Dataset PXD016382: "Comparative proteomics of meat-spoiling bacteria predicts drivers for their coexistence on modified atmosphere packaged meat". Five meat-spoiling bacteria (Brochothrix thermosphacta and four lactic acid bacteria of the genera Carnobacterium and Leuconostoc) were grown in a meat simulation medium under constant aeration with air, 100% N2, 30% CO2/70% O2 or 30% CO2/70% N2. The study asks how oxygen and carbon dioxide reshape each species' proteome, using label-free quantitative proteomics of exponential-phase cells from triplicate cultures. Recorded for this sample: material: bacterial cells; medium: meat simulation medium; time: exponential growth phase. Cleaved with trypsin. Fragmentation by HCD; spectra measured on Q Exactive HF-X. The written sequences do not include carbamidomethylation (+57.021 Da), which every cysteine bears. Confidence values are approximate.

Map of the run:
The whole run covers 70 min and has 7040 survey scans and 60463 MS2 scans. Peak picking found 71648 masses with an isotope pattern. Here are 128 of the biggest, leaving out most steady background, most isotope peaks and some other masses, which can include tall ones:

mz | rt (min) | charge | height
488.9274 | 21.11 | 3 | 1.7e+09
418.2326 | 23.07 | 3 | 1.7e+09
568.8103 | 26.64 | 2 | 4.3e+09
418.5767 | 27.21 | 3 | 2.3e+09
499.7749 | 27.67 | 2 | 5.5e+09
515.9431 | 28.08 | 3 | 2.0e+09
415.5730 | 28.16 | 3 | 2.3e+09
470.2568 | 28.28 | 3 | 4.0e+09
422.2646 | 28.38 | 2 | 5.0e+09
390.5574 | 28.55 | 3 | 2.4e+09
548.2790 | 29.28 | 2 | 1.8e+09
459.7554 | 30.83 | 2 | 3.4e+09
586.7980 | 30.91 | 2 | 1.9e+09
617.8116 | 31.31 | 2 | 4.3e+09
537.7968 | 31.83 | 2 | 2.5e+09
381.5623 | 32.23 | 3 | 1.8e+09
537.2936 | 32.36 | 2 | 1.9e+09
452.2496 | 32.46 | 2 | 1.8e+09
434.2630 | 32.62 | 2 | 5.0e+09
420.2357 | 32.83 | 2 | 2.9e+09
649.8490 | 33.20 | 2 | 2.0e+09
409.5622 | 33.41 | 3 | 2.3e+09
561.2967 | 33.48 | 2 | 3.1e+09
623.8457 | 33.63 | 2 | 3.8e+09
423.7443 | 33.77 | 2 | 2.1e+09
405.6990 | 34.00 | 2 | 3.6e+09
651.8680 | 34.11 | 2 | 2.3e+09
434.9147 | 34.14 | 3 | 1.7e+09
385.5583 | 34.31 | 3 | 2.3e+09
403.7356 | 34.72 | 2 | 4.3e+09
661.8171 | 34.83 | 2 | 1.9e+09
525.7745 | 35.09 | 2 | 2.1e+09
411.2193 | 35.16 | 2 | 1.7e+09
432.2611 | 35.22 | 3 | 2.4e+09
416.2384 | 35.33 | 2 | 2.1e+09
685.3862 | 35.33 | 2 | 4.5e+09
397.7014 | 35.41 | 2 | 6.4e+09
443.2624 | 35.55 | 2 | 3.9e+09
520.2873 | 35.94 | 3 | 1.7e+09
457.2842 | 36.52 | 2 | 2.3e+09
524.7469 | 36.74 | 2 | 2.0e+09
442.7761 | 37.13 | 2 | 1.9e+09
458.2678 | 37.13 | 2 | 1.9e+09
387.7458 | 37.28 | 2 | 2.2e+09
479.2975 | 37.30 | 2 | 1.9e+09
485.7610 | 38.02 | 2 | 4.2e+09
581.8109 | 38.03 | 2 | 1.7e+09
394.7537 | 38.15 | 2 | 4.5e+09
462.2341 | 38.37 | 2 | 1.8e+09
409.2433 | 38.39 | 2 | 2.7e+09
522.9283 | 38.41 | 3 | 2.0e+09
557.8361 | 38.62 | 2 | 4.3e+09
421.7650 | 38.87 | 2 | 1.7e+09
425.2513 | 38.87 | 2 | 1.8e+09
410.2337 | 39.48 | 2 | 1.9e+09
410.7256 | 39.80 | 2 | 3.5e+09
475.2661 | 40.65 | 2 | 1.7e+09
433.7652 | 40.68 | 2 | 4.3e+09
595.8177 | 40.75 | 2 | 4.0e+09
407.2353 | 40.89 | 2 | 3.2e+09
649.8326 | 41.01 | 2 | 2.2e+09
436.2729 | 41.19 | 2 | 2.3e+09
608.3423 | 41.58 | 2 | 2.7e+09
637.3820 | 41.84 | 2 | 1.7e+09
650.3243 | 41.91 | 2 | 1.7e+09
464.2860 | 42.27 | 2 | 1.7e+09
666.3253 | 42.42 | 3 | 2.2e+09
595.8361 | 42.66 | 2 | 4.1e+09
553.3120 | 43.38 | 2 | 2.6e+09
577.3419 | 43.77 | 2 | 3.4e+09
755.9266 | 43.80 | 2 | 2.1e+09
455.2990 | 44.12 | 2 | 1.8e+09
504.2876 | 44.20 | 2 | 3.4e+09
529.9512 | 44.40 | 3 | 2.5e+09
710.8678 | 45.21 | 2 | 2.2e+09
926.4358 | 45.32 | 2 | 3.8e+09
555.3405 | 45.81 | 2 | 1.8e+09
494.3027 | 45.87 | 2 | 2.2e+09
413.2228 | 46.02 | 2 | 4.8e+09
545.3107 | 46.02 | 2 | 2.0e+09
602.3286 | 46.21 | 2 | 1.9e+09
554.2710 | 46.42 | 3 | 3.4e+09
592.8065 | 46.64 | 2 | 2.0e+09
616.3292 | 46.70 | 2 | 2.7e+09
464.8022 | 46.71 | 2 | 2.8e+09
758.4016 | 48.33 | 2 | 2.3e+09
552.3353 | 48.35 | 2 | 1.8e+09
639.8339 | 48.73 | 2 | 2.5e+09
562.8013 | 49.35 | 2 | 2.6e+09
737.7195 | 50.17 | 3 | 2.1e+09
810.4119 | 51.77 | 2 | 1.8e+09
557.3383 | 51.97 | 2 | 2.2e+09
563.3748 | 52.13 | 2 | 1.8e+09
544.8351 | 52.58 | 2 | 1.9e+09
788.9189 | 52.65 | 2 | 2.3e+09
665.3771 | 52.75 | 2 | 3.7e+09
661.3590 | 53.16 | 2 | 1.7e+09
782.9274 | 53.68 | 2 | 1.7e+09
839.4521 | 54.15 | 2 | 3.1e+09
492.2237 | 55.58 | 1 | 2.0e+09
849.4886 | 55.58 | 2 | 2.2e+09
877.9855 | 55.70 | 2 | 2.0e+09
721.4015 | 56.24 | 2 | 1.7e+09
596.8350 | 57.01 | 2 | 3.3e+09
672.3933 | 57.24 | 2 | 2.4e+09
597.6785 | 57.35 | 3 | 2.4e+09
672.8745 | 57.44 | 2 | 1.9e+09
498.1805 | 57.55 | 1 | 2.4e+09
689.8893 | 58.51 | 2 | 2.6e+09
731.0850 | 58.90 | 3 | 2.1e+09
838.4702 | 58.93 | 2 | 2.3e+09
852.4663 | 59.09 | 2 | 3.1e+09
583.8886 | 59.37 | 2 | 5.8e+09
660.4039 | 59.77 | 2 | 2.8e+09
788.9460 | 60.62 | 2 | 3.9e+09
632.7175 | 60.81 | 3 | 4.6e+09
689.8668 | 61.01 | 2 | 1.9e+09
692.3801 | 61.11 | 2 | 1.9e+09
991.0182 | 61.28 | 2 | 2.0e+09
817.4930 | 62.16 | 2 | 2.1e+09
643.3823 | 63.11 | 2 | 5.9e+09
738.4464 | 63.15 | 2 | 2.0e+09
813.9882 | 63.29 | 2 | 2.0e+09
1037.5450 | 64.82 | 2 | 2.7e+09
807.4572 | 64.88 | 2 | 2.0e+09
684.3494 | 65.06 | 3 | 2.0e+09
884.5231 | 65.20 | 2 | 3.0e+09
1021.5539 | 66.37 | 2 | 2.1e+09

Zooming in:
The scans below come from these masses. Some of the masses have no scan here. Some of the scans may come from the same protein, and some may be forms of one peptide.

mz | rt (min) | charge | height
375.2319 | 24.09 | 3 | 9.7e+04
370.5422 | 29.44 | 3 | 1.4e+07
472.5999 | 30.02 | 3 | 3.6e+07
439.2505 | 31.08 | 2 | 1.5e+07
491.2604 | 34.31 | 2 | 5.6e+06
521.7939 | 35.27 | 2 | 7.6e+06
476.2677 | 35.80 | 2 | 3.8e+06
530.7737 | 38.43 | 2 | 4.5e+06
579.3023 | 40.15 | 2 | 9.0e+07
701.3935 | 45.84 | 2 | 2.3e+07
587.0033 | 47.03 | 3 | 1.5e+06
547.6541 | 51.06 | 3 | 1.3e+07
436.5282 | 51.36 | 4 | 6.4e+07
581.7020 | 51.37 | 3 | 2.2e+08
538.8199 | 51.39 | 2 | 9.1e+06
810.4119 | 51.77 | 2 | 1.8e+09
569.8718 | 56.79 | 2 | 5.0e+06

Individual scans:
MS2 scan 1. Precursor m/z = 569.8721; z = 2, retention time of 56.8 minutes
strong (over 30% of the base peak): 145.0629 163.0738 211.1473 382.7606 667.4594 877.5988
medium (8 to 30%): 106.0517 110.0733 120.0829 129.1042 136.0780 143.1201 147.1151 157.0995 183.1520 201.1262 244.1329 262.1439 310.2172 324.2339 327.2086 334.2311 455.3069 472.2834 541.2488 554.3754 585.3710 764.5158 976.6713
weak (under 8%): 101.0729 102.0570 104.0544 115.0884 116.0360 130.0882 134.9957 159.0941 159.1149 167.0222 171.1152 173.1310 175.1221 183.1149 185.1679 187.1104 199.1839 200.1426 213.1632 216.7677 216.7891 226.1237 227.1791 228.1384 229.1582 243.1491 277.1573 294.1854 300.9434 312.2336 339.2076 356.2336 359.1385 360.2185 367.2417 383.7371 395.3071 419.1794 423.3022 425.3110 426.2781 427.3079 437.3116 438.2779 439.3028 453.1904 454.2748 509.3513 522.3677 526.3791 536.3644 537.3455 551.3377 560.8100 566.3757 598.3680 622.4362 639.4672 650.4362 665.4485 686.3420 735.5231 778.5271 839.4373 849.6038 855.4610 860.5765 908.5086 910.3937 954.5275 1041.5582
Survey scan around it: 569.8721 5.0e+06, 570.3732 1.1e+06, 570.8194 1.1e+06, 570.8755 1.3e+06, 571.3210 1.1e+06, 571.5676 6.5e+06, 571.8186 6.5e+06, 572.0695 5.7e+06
Marked peaks: 106.0517 = y1, 163.0738 = y2, 262.1439 = y3, 472.2834 = y5, 585.3710 = y6, 243.1491 = b2, 356.2336 = b3, 455.3069 = b4, 554.3754 = b5, 667.4594 = b6, 334.2311 = b6(2+), 764.5158 = b7, 382.7606 = b7(2+), 877.5988 = b8, 439.3028 = b8(2+), 976.6713 = b9, 145.0629 = y2-H2O, 244.1329 = y3-H2O, 454.2748 = y5-H2O, 226.1237 = b2-NH3, 339.2076 = b3-NH3, 438.2779 = b4-NH3, 536.3644 = b5-H2O, 537.3455 = b5-NH3, 650.4362 = b6-NH3, 860.5765 = b8-NH3, 427.3079 = a4, 526.3791 = a5, 639.4672 = a6, 849.6038 = a8, 129.1042 = int(VG-CO), 157.0995 = int(VG), 183.1520 = int(LP-CO), 185.1679 = int(LV-CO), 200.1426 = int(NL-CO), 211.1473 = int(LP), 213.1632 = int(LV), 228.1384 = int(NL), 310.2172 = int(VLP), 312.2336 = int(LVV), 324.2339 = int(LPI), 327.2086 = int(NLV), 367.2417 = int(PIVG), 423.3022 = int(VLPI), 426.2781 = int(NLVV)
Possible peptides:
1) KNLVVLPIVGS: 99%

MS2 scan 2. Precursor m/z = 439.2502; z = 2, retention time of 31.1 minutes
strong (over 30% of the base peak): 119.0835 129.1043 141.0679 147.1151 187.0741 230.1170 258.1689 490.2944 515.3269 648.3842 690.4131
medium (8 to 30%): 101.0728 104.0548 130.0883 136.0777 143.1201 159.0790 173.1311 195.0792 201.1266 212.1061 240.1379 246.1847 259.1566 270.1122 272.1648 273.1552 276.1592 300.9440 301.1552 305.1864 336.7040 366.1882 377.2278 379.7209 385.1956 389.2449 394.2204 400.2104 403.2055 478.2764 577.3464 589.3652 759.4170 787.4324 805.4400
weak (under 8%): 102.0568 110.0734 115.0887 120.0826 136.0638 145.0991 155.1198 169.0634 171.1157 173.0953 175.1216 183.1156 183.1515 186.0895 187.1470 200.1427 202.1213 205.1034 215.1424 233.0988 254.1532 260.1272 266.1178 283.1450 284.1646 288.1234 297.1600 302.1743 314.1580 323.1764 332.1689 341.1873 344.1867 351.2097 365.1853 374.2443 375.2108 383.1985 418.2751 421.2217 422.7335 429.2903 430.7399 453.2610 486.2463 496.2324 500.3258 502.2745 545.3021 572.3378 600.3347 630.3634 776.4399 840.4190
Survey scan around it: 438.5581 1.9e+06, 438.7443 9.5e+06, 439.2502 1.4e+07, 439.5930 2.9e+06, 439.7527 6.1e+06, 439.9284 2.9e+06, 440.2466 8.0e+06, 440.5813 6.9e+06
Marked peaks: 147.1151 = y1, 246.1847 = y2, 377.2278 = y3, 478.2764 = y4, 577.3464 = y5, 648.3842 = y6, 776.4399 = y7, 230.1170 = b2, 301.1552 = b3, 129.1043 = y1-H2O, 130.0883 = y1-NH3, 759.4170 = y7-NH3, 379.7209 = y7-H2O(2+), 212.1061 = b2-H2O, 283.1450 = b3-H2O, 383.1985 = b4-NH3, 202.1213 = a2, 430.7399 = p-NH3(2+), 254.1532 = int(AVT-H2O), 272.1648 = int(AVT), 314.1580 = int(VTM-H2O), 332.1689 = int(VTM), 403.2055 = int(AVTM), 101.0728 = Imm-Q, 104.0548 = Imm-M
Possible peptides:
1) TQAVTMVK: 99%

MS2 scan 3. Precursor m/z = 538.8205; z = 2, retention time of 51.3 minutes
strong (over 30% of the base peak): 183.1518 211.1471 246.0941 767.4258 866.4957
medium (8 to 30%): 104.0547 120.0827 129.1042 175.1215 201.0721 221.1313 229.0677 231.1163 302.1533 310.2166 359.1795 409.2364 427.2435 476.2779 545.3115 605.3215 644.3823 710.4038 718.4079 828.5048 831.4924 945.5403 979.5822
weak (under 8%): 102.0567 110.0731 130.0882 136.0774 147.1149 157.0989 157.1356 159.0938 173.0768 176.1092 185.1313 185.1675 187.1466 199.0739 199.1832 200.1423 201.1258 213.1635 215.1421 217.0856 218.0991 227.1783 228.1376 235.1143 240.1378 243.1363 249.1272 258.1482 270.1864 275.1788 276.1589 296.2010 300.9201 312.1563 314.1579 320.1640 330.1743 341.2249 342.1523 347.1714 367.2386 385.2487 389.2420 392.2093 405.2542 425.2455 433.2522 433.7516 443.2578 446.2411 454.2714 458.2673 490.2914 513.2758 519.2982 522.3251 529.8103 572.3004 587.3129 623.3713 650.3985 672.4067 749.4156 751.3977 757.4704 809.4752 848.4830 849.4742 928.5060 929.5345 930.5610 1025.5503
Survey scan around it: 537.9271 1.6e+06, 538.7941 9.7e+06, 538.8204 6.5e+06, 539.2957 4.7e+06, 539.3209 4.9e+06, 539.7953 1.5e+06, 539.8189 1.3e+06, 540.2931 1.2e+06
Marked peaks: 175.1215 = y1, 347.1714 = y3, 446.2411 = y4, 545.3115 = y5, 644.3823 = y6, 757.4704 = y7, 828.5048 = y8, 249.1272 = b2, 320.1640 = b3, 433.2522 = b4, 231.1163 = b2-H2O, 302.1533 = b3-H2O, 221.1313 = a2, 405.2542 = a4, 529.8103 = p-H2O(2+), 120.0827 = Imm-F
Possible peptides:
1) FTALVVVGDR: 90%
Likely also present: MNLIESIEK [z=2] - 147.1149 = y1, 246.0941 = b2, 276.1589 = y2, 359.1795 = b3, 389.2420 = y3, 476.2779 = y4, 605.3215 = y5, 718.4079 = y6, 831.4924 = y7, 945.5403 = y8

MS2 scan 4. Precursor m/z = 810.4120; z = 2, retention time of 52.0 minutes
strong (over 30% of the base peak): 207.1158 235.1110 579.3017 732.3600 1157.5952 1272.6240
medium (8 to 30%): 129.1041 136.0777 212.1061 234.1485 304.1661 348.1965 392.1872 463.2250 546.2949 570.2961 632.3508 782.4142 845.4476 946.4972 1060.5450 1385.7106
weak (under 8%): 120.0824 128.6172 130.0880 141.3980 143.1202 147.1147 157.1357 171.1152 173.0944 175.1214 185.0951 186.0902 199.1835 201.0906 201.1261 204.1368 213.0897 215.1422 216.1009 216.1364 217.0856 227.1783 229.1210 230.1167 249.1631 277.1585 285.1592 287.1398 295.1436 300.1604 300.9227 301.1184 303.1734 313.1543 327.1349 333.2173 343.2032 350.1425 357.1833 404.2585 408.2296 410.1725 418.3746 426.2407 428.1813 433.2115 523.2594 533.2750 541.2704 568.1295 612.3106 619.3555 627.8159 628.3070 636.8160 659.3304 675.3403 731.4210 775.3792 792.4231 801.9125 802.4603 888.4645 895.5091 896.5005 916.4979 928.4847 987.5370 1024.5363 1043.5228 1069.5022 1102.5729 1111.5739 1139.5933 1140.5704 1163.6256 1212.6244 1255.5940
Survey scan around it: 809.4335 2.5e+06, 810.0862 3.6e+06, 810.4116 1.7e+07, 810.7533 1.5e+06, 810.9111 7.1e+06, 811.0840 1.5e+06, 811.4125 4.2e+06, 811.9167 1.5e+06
Marked peaks: 175.1214 = y1, 304.1661 = y2, 433.2115 = y3, 546.2949 = y4, 675.3403 = y5, 732.3600 = y6, 845.4476 = y7, 946.4972 = y8, 1060.5450 = y9, 1157.5952 = y10, 579.3017 = y10(2+), 1272.6240 = y11, 636.8160 = y11(2+), 1385.7106 = y12, 235.1110 = b2, 348.1965 = b3, 463.2250 = b4, 775.3792 = b7, 888.4645 = b8, 287.1398 = y2-NH3, 928.4847 = y8-H2O, 1043.5228 = y9-NH3, 1139.5933 = y10-H2O, 1140.5704 = y10-NH3, 570.2961 = y10-H2O(2+), 1255.5940 = y11-NH3, 627.8159 = y11-H2O(2+), 628.3070 = y11-NH3(2+), 207.1158 = a2, 143.1202 = int(LG-CO), 171.1152 = int(LG), 185.0951 = int(DP-CO), 201.1261 = int(ID-CO), 212.1061 = int(PN), 213.0897 = int(DP), 215.1422 = int(TL), 216.1009 = int(NT), 229.1210 = int(ID), 249.1631 = int(YI-CO), 277.1585 = int(YI), 295.1436 = int(PNT-H2O), 300.1604 = int(LGE), 313.1543 = int(PNT), 327.1349 = int(DPN), 392.1872 = int(YID), 426.2407 = int(PNTL), 428.1813 = int(DPNT), 612.3106 = int(PNTLGE), 136.0777 = Imm-Y
Possible peptides:
1) AYIDPNTLGELEER: 99%

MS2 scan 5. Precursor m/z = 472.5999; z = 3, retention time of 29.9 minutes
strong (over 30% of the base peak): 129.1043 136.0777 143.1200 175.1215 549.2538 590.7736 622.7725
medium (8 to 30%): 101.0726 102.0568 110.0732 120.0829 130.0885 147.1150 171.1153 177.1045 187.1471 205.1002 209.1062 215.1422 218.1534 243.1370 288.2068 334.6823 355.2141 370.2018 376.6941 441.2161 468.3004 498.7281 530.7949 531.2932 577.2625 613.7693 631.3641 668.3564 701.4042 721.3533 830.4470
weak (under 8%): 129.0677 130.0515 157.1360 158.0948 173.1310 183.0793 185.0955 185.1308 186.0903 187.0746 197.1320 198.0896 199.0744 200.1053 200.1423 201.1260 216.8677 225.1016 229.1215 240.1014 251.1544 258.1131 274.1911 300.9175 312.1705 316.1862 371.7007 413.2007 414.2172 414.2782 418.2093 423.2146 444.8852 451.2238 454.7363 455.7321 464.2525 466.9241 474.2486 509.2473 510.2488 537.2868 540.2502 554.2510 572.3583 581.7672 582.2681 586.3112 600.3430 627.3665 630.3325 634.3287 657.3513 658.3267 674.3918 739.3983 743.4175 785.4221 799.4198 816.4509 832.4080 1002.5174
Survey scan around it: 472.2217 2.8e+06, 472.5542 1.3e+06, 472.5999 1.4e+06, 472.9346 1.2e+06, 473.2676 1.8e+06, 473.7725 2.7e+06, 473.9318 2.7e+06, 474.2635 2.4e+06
Marked peaks: 147.1150 = y1, 218.1534 = y2, 355.2141 = y3, 468.3004 = y4, 631.3641 = y5, 316.1862 = y5(2+), 816.4509 = y7, 1002.5174 = y9, 537.2868 = y10(2+), 414.2782 = b4, 600.3430 = b6, 785.4221 = b8, 531.2932 = b10(2+), 129.1043 = y1-H2O, 130.0885 = y1-NH3, 200.1423 = y2-H2O, 201.1260 = y2-NH3, 371.7007 = y6-NH3(2+), 799.4198 = y7-NH3, 466.9241 = p-NH3(3+), 101.0726 = Imm-Q, 102.0568 = Imm-E, 110.0732 = Imm-H, 136.0777 = Imm-Y
Possible peptides:
1) KTLAGEGQYLHAK: 99%

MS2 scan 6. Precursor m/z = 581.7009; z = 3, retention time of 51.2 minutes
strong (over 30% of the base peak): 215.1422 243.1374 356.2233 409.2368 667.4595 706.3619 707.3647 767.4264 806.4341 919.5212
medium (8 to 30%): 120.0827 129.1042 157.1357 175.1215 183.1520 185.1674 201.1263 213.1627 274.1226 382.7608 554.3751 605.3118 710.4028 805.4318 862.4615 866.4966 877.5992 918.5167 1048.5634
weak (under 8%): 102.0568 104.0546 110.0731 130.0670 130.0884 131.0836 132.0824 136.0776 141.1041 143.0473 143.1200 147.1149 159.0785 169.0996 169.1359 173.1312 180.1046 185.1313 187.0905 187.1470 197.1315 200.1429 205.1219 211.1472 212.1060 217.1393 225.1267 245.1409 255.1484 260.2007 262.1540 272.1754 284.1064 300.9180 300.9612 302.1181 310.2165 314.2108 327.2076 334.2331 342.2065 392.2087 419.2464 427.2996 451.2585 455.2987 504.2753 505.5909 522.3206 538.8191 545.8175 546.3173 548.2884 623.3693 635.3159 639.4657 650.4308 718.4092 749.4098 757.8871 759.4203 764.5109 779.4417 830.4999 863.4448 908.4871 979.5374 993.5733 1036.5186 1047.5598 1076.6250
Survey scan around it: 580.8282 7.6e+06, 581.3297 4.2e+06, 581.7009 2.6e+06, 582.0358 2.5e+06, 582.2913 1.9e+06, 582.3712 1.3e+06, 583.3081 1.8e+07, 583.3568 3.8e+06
Compared with scan 1, the neutral mass is about 604.35 Da heavier. Recurring here: scan 1's b4, b5, b6, b6(2+), b7, b7(2+) and b8. Moved by the same mass: scan 1's y1 to 710.4028 (y6 here), y2 to 767.4264 (y7 here), y3 to 866.4966 (y8 here), y5 to 1076.6250 (y10 here).
Marked peaks: 175.1215 = y1, 409.2368 = y3, 205.1219 = y3(2+), 522.3206 = y4, 623.3693 = y5, 710.4028 = y6, 767.4264 = y7, 866.4966 = y8, 1076.6250 = y10, 538.8191 = y10(2+), 455.2987 = b4, 554.3751 = b5, 667.4595 = b6, 334.2331 = b6(2+), 764.5109 = b7, 382.7608 = b7(2+), 877.5992 = b8, 392.2087 = y3-NH3, 749.4098 = y7-H2O, 650.4308 = b6-NH3, 639.4657 = a6, 310.2165 = int(VLP), 327.2076 = int(NLV), 110.0731 = Imm-H
Possible peptides:
1) KNLVVLPIVGSTIPHR: 95%
Likely also present: LELVTGEFPR [z=2] - 243.1374 = b2, 272.1754 = y2, 356.2233 = b3, 419.2464 = y3, 548.2884 = y4, 605.3118 = y5, 706.3619 = y6, 805.4318 = y7, 918.5167 = y8, 1047.5598 = y9

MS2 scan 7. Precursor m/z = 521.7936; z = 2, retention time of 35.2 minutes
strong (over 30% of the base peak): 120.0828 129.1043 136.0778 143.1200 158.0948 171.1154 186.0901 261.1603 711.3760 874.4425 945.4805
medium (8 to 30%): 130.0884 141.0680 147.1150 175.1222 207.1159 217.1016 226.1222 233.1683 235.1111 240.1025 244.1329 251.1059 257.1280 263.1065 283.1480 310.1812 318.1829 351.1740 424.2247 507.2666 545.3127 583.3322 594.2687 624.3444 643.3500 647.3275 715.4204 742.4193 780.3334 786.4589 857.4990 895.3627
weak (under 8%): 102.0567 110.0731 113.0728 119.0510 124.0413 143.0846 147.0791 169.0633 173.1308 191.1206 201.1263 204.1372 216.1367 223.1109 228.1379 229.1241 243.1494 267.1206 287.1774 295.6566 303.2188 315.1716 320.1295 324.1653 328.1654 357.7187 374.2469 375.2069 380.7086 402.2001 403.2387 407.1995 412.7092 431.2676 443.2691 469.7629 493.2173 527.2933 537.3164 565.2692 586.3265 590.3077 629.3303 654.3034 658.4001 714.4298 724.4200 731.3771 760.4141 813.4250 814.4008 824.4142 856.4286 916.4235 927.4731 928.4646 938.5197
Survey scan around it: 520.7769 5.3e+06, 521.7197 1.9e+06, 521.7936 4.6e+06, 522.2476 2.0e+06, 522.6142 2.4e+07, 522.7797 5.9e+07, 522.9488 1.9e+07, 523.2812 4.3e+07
Marked peaks: 147.1150 = y1, 204.1372 = y2, 261.1603 = y3, 318.1829 = y4, 431.2676 = y5, 545.3127 = y6, 658.4001 = y7, 715.4204 = y8, 786.4589 = y9, 857.4990 = y10, 186.0901 = b2, 257.1280 = b3, 328.1654 = b4, 129.1043 = y1-H2O, 130.0884 = y1-NH3, 243.1494 = y3-H2O, 244.1329 = y3-NH3, 169.0633 = b2-NH3, 240.1025 = b3-NH3, 158.0948 = a2, 228.1379 = int(IGG)
Possible peptides:
1) NAAAGLNIGGGK: 99%
Likely also present: VAYSSINYK [z=2] - 171.1154 = b2, 310.1812 = y2, 424.2247 = y3, 624.3444 = y5, 711.3760 = y6, 874.4425 = y7, 945.4805 = y8

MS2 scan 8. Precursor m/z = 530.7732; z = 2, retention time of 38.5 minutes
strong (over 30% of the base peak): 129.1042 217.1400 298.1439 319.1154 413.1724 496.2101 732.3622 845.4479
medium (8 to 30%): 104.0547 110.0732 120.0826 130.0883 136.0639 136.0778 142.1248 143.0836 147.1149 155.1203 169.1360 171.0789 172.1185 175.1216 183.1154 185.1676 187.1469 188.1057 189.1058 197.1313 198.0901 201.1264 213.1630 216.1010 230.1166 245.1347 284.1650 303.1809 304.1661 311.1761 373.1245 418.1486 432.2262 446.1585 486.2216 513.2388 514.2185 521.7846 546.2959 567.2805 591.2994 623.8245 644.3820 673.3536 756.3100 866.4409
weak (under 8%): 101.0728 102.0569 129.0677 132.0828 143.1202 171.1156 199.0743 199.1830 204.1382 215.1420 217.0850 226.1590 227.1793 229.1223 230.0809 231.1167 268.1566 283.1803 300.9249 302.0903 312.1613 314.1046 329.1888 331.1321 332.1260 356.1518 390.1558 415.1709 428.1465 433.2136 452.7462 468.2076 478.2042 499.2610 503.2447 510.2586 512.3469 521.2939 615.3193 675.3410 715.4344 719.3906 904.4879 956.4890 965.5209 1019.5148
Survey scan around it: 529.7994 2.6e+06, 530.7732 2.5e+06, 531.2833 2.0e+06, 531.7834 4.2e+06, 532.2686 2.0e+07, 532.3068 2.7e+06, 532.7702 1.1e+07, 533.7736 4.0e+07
Against scan 4, this peptide measures about 559.28 Da lighter. Recurring here: that scan's y1, y2, y3, y4, y5, y6 and y7. Moved by the same mass: that scan's b7 to 216.1010 (b2 here), b8 to 329.1888 (b3 here).
Marked peaks: 175.1216 = y1, 304.1661 = y2, 433.2136 = y3, 546.2959 = y4, 675.3410 = y5, 732.3622 = y6, 845.4479 = y7, 216.1010 = b2, 329.1888 = b3, 198.0901 = b2-H2O, 199.0743 = b2-NH3, 311.1761 = b3-H2O, 312.1613 = b3-NH3, 188.1057 = a2, 102.0569 = Imm-E
Possible peptides:
1) NTLGELEER: 99%

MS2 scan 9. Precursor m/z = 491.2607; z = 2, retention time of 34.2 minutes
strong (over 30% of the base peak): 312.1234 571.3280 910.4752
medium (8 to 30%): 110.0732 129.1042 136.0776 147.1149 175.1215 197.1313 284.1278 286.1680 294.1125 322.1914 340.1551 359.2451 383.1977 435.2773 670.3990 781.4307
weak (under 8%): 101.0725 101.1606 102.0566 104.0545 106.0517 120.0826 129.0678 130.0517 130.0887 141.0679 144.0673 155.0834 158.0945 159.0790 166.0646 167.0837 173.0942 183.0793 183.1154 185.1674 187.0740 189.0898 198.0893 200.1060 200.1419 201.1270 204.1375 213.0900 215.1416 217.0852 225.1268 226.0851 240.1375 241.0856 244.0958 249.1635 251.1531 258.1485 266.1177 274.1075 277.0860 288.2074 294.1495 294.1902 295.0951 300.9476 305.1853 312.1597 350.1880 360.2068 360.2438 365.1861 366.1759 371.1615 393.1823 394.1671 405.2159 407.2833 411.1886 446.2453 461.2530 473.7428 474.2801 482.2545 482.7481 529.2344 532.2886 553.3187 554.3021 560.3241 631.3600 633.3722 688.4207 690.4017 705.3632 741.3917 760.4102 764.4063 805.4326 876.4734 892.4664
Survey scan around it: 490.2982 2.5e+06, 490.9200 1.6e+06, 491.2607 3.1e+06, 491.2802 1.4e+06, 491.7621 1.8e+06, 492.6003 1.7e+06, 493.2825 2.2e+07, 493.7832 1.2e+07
Marked peaks: 175.1215 = y1, 288.2074 = y2, 359.2451 = y3, 571.3280 = y5, 286.1680 = y5(2+), 670.3990 = y6, 910.4752 = y8, 183.0793 = b2, 312.1234 = b3, 411.1886 = b4, 158.0945 = y1-NH3, 553.3187 = y5-H2O, 554.3021 = y5-NH3, 781.4307 = y7-H2O, 892.4664 = y8-H2O, 294.1125 = b3-H2O, 295.0951 = b3-NH3, 393.1823 = b4-H2O, 394.1671 = b4-NH3, 155.0834 = a2, 284.1278 = a3, 383.1977 = a4, 482.2545 = p-H2O(2+), 482.7481 = p-NH3(2+), 159.0790 = int(DA-CO), 187.0740 = int(DA), 197.1313 = int(VP), 213.0900 = int(PD), 241.0856 = int(Q[Ammonia-loss]E), 312.1597 = int(VPD), 340.1551 = int(Q[Ammonia-loss]EV), 102.0566 = Imm-E
Possible peptides:
1) AQ[Ammonia-loss]EVPDAIR: 70%

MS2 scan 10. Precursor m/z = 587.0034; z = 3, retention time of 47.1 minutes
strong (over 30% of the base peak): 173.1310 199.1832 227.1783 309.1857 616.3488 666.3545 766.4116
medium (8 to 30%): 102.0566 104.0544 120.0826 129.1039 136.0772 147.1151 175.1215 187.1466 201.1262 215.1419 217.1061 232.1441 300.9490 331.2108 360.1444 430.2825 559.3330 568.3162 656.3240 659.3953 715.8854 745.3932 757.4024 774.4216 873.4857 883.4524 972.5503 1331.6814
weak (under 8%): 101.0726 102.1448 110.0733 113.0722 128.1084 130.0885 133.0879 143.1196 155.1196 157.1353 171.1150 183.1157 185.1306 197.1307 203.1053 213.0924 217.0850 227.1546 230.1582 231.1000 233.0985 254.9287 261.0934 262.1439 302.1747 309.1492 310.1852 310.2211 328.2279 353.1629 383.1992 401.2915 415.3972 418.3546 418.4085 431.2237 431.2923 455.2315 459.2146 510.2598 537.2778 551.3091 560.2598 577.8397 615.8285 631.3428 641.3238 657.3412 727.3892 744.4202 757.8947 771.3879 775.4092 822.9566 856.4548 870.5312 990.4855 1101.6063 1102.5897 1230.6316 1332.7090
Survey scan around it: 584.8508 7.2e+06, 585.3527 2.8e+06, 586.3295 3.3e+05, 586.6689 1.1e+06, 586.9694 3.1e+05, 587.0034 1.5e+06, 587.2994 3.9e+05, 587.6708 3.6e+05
Marked peaks: 147.1151 = y1, 262.1439 = y2, 659.3953 = y5, 774.4216 = y6, 873.4857 = y7, 1101.6063 = y9, 551.3091 = y9(2+), 615.8285 = y10(2+), 666.3545 = y11(2+), 715.8854 = y12(2+), 766.4116 = y13(2+), 822.9566 = y14(2+), 227.1783 = b2, 328.2279 = b3, 129.1039 = y1-H2O, 130.0885 = y1-NH3, 657.3412 = y11-H2O(2+), 757.4024 = y13-H2O(2+), 757.8947 = y13-NH3(2+), 310.2211 = b3-H2O, 199.1832 = a2, 173.1310 = int(TV-CO), 183.1157 = int(TV-H2O), 187.1466 = int(IT-CO), 197.1307 = int(IT-H2O), 201.1262 = int(TV), 203.1053 = int(TE-CO), 215.1419 = int(IT), 231.1000 = int(TE), 302.1747 = int(TVT), 360.1444 = int(TEE), 459.2146 = int(VTEE), 101.0726 = Imm-Q, 102.0566 = Imm-E
Possible peptides:
1) LITVTEEVVDQRLDK as its M+1 isotope: 99%

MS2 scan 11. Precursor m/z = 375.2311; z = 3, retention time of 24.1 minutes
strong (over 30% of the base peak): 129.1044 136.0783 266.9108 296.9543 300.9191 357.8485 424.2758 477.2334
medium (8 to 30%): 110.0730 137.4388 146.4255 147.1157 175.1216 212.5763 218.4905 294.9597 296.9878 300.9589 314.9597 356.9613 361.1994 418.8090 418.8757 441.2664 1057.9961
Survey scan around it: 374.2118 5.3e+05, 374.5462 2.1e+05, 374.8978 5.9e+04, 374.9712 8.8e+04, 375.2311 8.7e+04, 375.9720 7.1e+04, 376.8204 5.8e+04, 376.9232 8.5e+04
Marked peaks: -
Possible peptides: unknown

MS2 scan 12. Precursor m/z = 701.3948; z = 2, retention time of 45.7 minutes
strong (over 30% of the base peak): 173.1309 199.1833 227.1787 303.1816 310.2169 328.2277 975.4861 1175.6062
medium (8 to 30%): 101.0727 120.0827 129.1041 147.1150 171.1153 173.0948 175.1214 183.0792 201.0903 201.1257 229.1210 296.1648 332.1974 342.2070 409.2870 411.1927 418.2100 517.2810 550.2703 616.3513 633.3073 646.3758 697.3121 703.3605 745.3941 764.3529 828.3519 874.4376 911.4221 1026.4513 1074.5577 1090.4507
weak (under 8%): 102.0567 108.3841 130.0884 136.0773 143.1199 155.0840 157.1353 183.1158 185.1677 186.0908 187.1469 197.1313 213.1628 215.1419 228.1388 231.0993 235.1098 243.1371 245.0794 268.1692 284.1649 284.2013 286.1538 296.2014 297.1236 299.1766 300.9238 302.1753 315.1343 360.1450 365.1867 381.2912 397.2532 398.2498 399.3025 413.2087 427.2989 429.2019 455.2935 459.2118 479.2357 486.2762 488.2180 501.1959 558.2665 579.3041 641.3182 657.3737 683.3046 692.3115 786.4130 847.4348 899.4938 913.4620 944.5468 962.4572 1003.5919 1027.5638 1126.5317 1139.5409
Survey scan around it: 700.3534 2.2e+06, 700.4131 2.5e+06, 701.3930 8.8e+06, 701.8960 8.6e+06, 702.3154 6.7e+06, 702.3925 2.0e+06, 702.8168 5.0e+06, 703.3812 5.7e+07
Marked peaks: 175.1214 = y1, 303.1816 = y2, 418.2100 = y3, 517.2810 = y4, 616.3513 = y5, 745.3941 = y6, 874.4376 = y7, 975.4861 = y8, 1074.5577 = y9, 1175.6062 = y10, 227.1787 = b2, 328.2277 = b3, 427.2989 = b4, 286.1538 = y2-NH3, 579.3041 = y10-H2O(2+), 310.2169 = b3-H2O, 409.2870 = b4-H2O, 199.1833 = a2, 399.3025 = a4, 173.1309 = int(TV-CO), 183.1158 = int(TV-H2O), 187.1469 = int(IT-CO), 197.1313 = int(IT-H2O), 201.1257 = int(TV), 215.1419 = int(IT), 229.1210 = int(EV), 231.0993 = int(TE), 284.1649 = int(TVT-H2O), 302.1753 = int(TVT), 360.1450 = int(TEE), 459.2118 = int(VTEE), 101.0727 = Imm-Q, 102.0567 = Imm-E
Possible peptides:
1) LITVTEEVVDQR: 99%
Likely also present: EALDFMM[Oxidation]AM[Oxidation]GQK [z=2] - 147.1150 = y1, 201.0903 = b2, 332.1974 = y3, 429.2019 = b4, 479.2357 = y4, 550.2703 = y5, 697.3121 = y6, 828.3519 = y7, 1090.4507 = y9

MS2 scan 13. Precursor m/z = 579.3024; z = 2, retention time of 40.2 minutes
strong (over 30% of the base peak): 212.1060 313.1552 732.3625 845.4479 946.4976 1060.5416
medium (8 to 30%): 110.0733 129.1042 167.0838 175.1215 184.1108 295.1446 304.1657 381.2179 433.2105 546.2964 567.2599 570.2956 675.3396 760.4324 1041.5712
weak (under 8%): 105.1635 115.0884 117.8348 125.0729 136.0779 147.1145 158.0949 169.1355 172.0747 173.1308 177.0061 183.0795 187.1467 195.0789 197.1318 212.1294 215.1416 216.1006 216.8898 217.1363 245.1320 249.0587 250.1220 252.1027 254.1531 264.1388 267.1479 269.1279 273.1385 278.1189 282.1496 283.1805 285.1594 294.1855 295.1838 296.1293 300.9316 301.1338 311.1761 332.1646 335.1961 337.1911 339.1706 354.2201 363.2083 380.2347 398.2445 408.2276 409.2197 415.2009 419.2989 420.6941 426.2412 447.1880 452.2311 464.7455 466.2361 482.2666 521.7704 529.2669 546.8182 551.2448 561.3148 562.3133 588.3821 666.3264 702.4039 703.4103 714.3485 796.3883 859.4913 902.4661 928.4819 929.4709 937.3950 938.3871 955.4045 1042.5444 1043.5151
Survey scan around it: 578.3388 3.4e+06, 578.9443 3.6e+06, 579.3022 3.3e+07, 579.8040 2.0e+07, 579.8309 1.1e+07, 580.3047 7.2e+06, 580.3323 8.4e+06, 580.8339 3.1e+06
Against scan 8, this peptide measures about 97.06 Da heavier. The peaks in common include scan 8's y1, y2, y3, y4, y5, y6 and y7. Moved by the same mass: that scan's b2 to 313.1552 (b3 here), b3 to 426.2412 (b4 here).
Marked peaks: 175.1215 = y1, 304.1657 = y2, 433.2105 = y3, 546.2964 = y4, 675.3396 = y5, 732.3625 = y6, 845.4479 = y7, 946.4976 = y8, 1060.5416 = y9, 212.1060 = b2, 313.1552 = b3, 426.2412 = b4, 158.0949 = y1-NH3, 415.2009 = y3-H2O, 529.2669 = y4-NH3, 714.3485 = y6-H2O, 928.4819 = y8-H2O, 929.4709 = y8-NH3, 464.7455 = y8-H2O(2+), 1043.5151 = y9-NH3, 521.7704 = y9-H2O(2+), 195.0789 = b2-NH3, 295.1446 = b3-H2O, 296.1293 = b3-NH3, 408.2276 = b4-H2O, 466.2361 = b5-NH3, 184.1108 = a2, 285.1594 = a3, 398.2445 = a4, 570.2956 = p-H2O(2+), 187.1467 = int(TL-CO), 197.1318 = int(TL-H2O), 215.1416 = int(TL), 216.1006 = int(NT)
Possible peptides:
1) PNTLGELEER: 99%

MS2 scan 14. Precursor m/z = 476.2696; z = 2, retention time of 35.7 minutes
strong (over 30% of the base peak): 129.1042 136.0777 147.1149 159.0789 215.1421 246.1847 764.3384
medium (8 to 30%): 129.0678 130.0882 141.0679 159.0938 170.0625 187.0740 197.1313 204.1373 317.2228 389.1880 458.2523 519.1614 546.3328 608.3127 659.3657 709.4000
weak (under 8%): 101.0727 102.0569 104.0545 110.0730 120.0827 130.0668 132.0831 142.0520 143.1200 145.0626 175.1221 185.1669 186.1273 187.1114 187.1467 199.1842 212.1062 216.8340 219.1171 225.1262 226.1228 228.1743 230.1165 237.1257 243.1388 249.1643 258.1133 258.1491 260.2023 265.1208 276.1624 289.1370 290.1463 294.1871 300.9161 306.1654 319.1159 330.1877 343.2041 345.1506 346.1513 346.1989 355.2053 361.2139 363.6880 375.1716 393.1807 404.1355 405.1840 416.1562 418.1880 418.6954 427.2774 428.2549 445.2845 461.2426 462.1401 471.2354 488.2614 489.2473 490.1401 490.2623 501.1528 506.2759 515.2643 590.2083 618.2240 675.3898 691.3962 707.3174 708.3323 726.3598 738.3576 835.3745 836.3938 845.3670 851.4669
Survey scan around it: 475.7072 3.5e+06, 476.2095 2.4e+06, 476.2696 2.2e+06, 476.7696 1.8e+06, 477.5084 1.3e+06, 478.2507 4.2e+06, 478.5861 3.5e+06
Marked peaks: 147.1149 = y1, 204.1373 = y2, 317.2228 = y3, 445.2845 = y4, 546.3328 = y5, 709.4000 = y6, 355.2053 = y6(2+), 243.1388 = b2, 129.1042 = y1-H2O, 130.0882 = y1-NH3, 186.1273 = y2-H2O, 187.1114 = y2-NH3, 428.2549 = y4-NH3, 346.1989 = y6-H2O(2+), 225.1262 = b2-H2O, 102.0569 = a1, 215.1421 = a2, 343.2041 = int(TQI), 375.1716 = int(YTQ-H2O), 393.1807 = int(YTQ), 101.0727 = Imm-Q, 136.0777 = Imm-Y
Possible peptides:
1) EIYTQIGK: 95%

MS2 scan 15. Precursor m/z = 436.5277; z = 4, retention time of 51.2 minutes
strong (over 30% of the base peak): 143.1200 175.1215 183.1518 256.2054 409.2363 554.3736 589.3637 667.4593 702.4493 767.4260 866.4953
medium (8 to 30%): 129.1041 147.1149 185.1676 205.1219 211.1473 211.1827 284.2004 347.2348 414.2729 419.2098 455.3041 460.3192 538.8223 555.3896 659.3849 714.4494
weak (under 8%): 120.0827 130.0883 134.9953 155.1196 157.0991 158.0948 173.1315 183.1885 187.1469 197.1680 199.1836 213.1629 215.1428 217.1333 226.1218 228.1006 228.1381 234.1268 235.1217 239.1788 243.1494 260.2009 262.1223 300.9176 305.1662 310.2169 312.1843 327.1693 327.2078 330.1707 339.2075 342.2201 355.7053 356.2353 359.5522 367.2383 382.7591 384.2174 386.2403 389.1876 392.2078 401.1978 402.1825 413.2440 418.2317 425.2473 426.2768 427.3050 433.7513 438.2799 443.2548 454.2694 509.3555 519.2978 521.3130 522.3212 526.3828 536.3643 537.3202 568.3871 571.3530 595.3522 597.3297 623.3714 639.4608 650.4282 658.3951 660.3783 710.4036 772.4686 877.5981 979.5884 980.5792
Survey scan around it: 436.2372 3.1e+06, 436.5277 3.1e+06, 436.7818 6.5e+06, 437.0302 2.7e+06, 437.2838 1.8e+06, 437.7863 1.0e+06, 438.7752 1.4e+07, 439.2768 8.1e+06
The same neutral mass as scan 6, in a different charge state and at about the same time. Recurring here: scan 6's y3, y3(2+), y4, y5, y6, y7, y8 and y10(2+).
Marked peaks: 175.1215 = y1, 312.1843 = y2, 409.2363 = y3, 205.1219 = y3(2+), 522.3212 = y4, 623.3714 = y5, 710.4036 = y6, 355.7053 = y6(2+), 767.4260 = y7, 384.2174 = y7(2+), 866.4953 = y8, 433.7513 = y8(2+), 979.5884 = y9, 538.8223 = y10(2+), 359.5522 = y10(3+), 243.1494 = b2, 356.2353 = b3, 455.3041 = b4, 554.3736 = b5, 667.4593 = b6, 382.7591 = b7(2+), 877.5981 = b8, 158.0948 = y1-NH3, 392.2078 = y3-NH3, 226.1218 = b2-NH3, 339.2075 = b3-NH3, 438.2799 = b4-NH3, 536.3643 = b5-H2O, 650.4282 = b6-NH3, 639.4608 = a6, 310.2169 = int(VLP), 327.2078 = int(NLV), 367.2383 = int(PIVG), 426.2768 = int(NLVV), 454.2694 = int(PIVGS)
Possible peptides:
1) KNLVVLPIVGSTIPHR: 99%

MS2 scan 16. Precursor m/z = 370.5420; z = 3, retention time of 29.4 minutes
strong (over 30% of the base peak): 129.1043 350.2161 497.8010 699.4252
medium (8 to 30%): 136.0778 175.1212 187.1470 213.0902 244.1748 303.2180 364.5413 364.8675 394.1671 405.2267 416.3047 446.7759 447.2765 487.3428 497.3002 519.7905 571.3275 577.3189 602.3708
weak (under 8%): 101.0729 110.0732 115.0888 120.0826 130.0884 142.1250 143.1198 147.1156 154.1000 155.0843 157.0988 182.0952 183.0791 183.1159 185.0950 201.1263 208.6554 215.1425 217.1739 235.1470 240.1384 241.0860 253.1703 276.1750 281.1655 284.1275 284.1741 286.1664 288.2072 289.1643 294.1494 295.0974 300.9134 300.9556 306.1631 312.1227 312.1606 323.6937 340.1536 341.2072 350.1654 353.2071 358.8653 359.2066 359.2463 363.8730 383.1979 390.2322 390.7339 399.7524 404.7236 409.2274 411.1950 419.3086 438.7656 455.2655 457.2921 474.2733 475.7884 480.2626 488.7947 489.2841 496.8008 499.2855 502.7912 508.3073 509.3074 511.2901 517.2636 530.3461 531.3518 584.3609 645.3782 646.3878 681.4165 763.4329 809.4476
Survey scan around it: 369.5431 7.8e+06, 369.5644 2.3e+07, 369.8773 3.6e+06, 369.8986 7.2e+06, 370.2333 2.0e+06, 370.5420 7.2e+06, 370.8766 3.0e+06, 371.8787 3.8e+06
Marked peaks: 147.1156 = y1, 303.2180 = y2, 416.3047 = y3, 208.6554 = y3(2+), 487.3428 = y4, 244.1748 = y4(2+), 602.3708 = y5, 699.4252 = y6, 350.2161 = y6(2+), 399.7524 = y7(2+), 519.7905 = y9(2+), 183.0791 = b2, 312.1227 = b3, 411.1950 = b4, 129.1043 = y1-H2O, 130.0884 = y1-NH3, 584.3609 = y5-H2O, 681.4165 = y6-H2O, 341.2072 = y6-H2O(2+), 455.2655 = y8-H2O(2+), 295.0974 = b3-NH3, 394.1671 = b4-NH3, 155.0843 = a2, 284.1275 = a3, 383.1979 = a4, 364.5413 = p-H2O(3+), 364.8675 = p-NH3(3+), 185.0950 = int(PD-CO), 213.0902 = int(PD), 241.0860 = int(Q[Ammonia-loss]E), 312.1606 = int(VPD), 340.1536 = int(Q[Ammonia-loss]EV)
Possible peptides:
1) AQ[Ammonia-loss]EVPDAIRK: 75%

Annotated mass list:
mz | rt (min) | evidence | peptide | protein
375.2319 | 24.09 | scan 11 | not assigned | -
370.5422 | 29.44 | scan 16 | AQ[Ammonia-loss]EVPDAIRK (uncertain) | rpsE, if the peptide is right
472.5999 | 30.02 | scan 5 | KTLAGEGQYLHAK | rluD
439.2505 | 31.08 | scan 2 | TQAVTMVK | rluD
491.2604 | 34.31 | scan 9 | AQ[Ammonia-loss]EVPDAIR (uncertain) | rpsE, if the peptide is right
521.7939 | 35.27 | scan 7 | NAAAGLNIGGGK | bcd
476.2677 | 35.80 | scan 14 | EIYTQIGK | bcd
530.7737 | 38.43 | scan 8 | NTLGELEER | rpsE
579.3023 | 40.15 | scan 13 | PNTLGELEER | rpsE
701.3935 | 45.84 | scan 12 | LITVTEEVVDQR | rluD
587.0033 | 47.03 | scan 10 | LITVTEEVVDQRLDK as its M+1 isotope | rluD
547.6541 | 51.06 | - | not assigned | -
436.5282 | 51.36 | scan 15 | KNLVVLPIVGSTIPHR | rpsE
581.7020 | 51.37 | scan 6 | KNLVVLPIVGSTIPHR | rpsE
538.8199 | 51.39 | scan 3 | FTALVVVGDR | rpsE
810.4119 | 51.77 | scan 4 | AYIDPNTLGELEER | rpsE
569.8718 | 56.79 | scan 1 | KNLVVLPIVGS | rpsE

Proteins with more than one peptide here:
- Scans 1, 3, 4, 6, 8, 13 and 15: 6 peptides of Small ribosomal subunit protein uS5 (rpsE, A0A1D2L5F4). These scans cover residues 2-15, 34-43 and 70-85 of its 167 residues. Scans 9 and 16 may belong here too.
- Scans 2, 5, 10 and 12: 4 peptides of Pseudouridine synthase (rluD, A0A1D2LDF9). These scans cover residues 5-19, 31-38 and 257-269 of its 310 residues.
- Scans 7 and 14: 2 peptides of Branched-chain amino acid dehydrogenase (bcd, A0A1D2KIR8). These scans cover residues 68-79 and 312-319 of its 366 residues.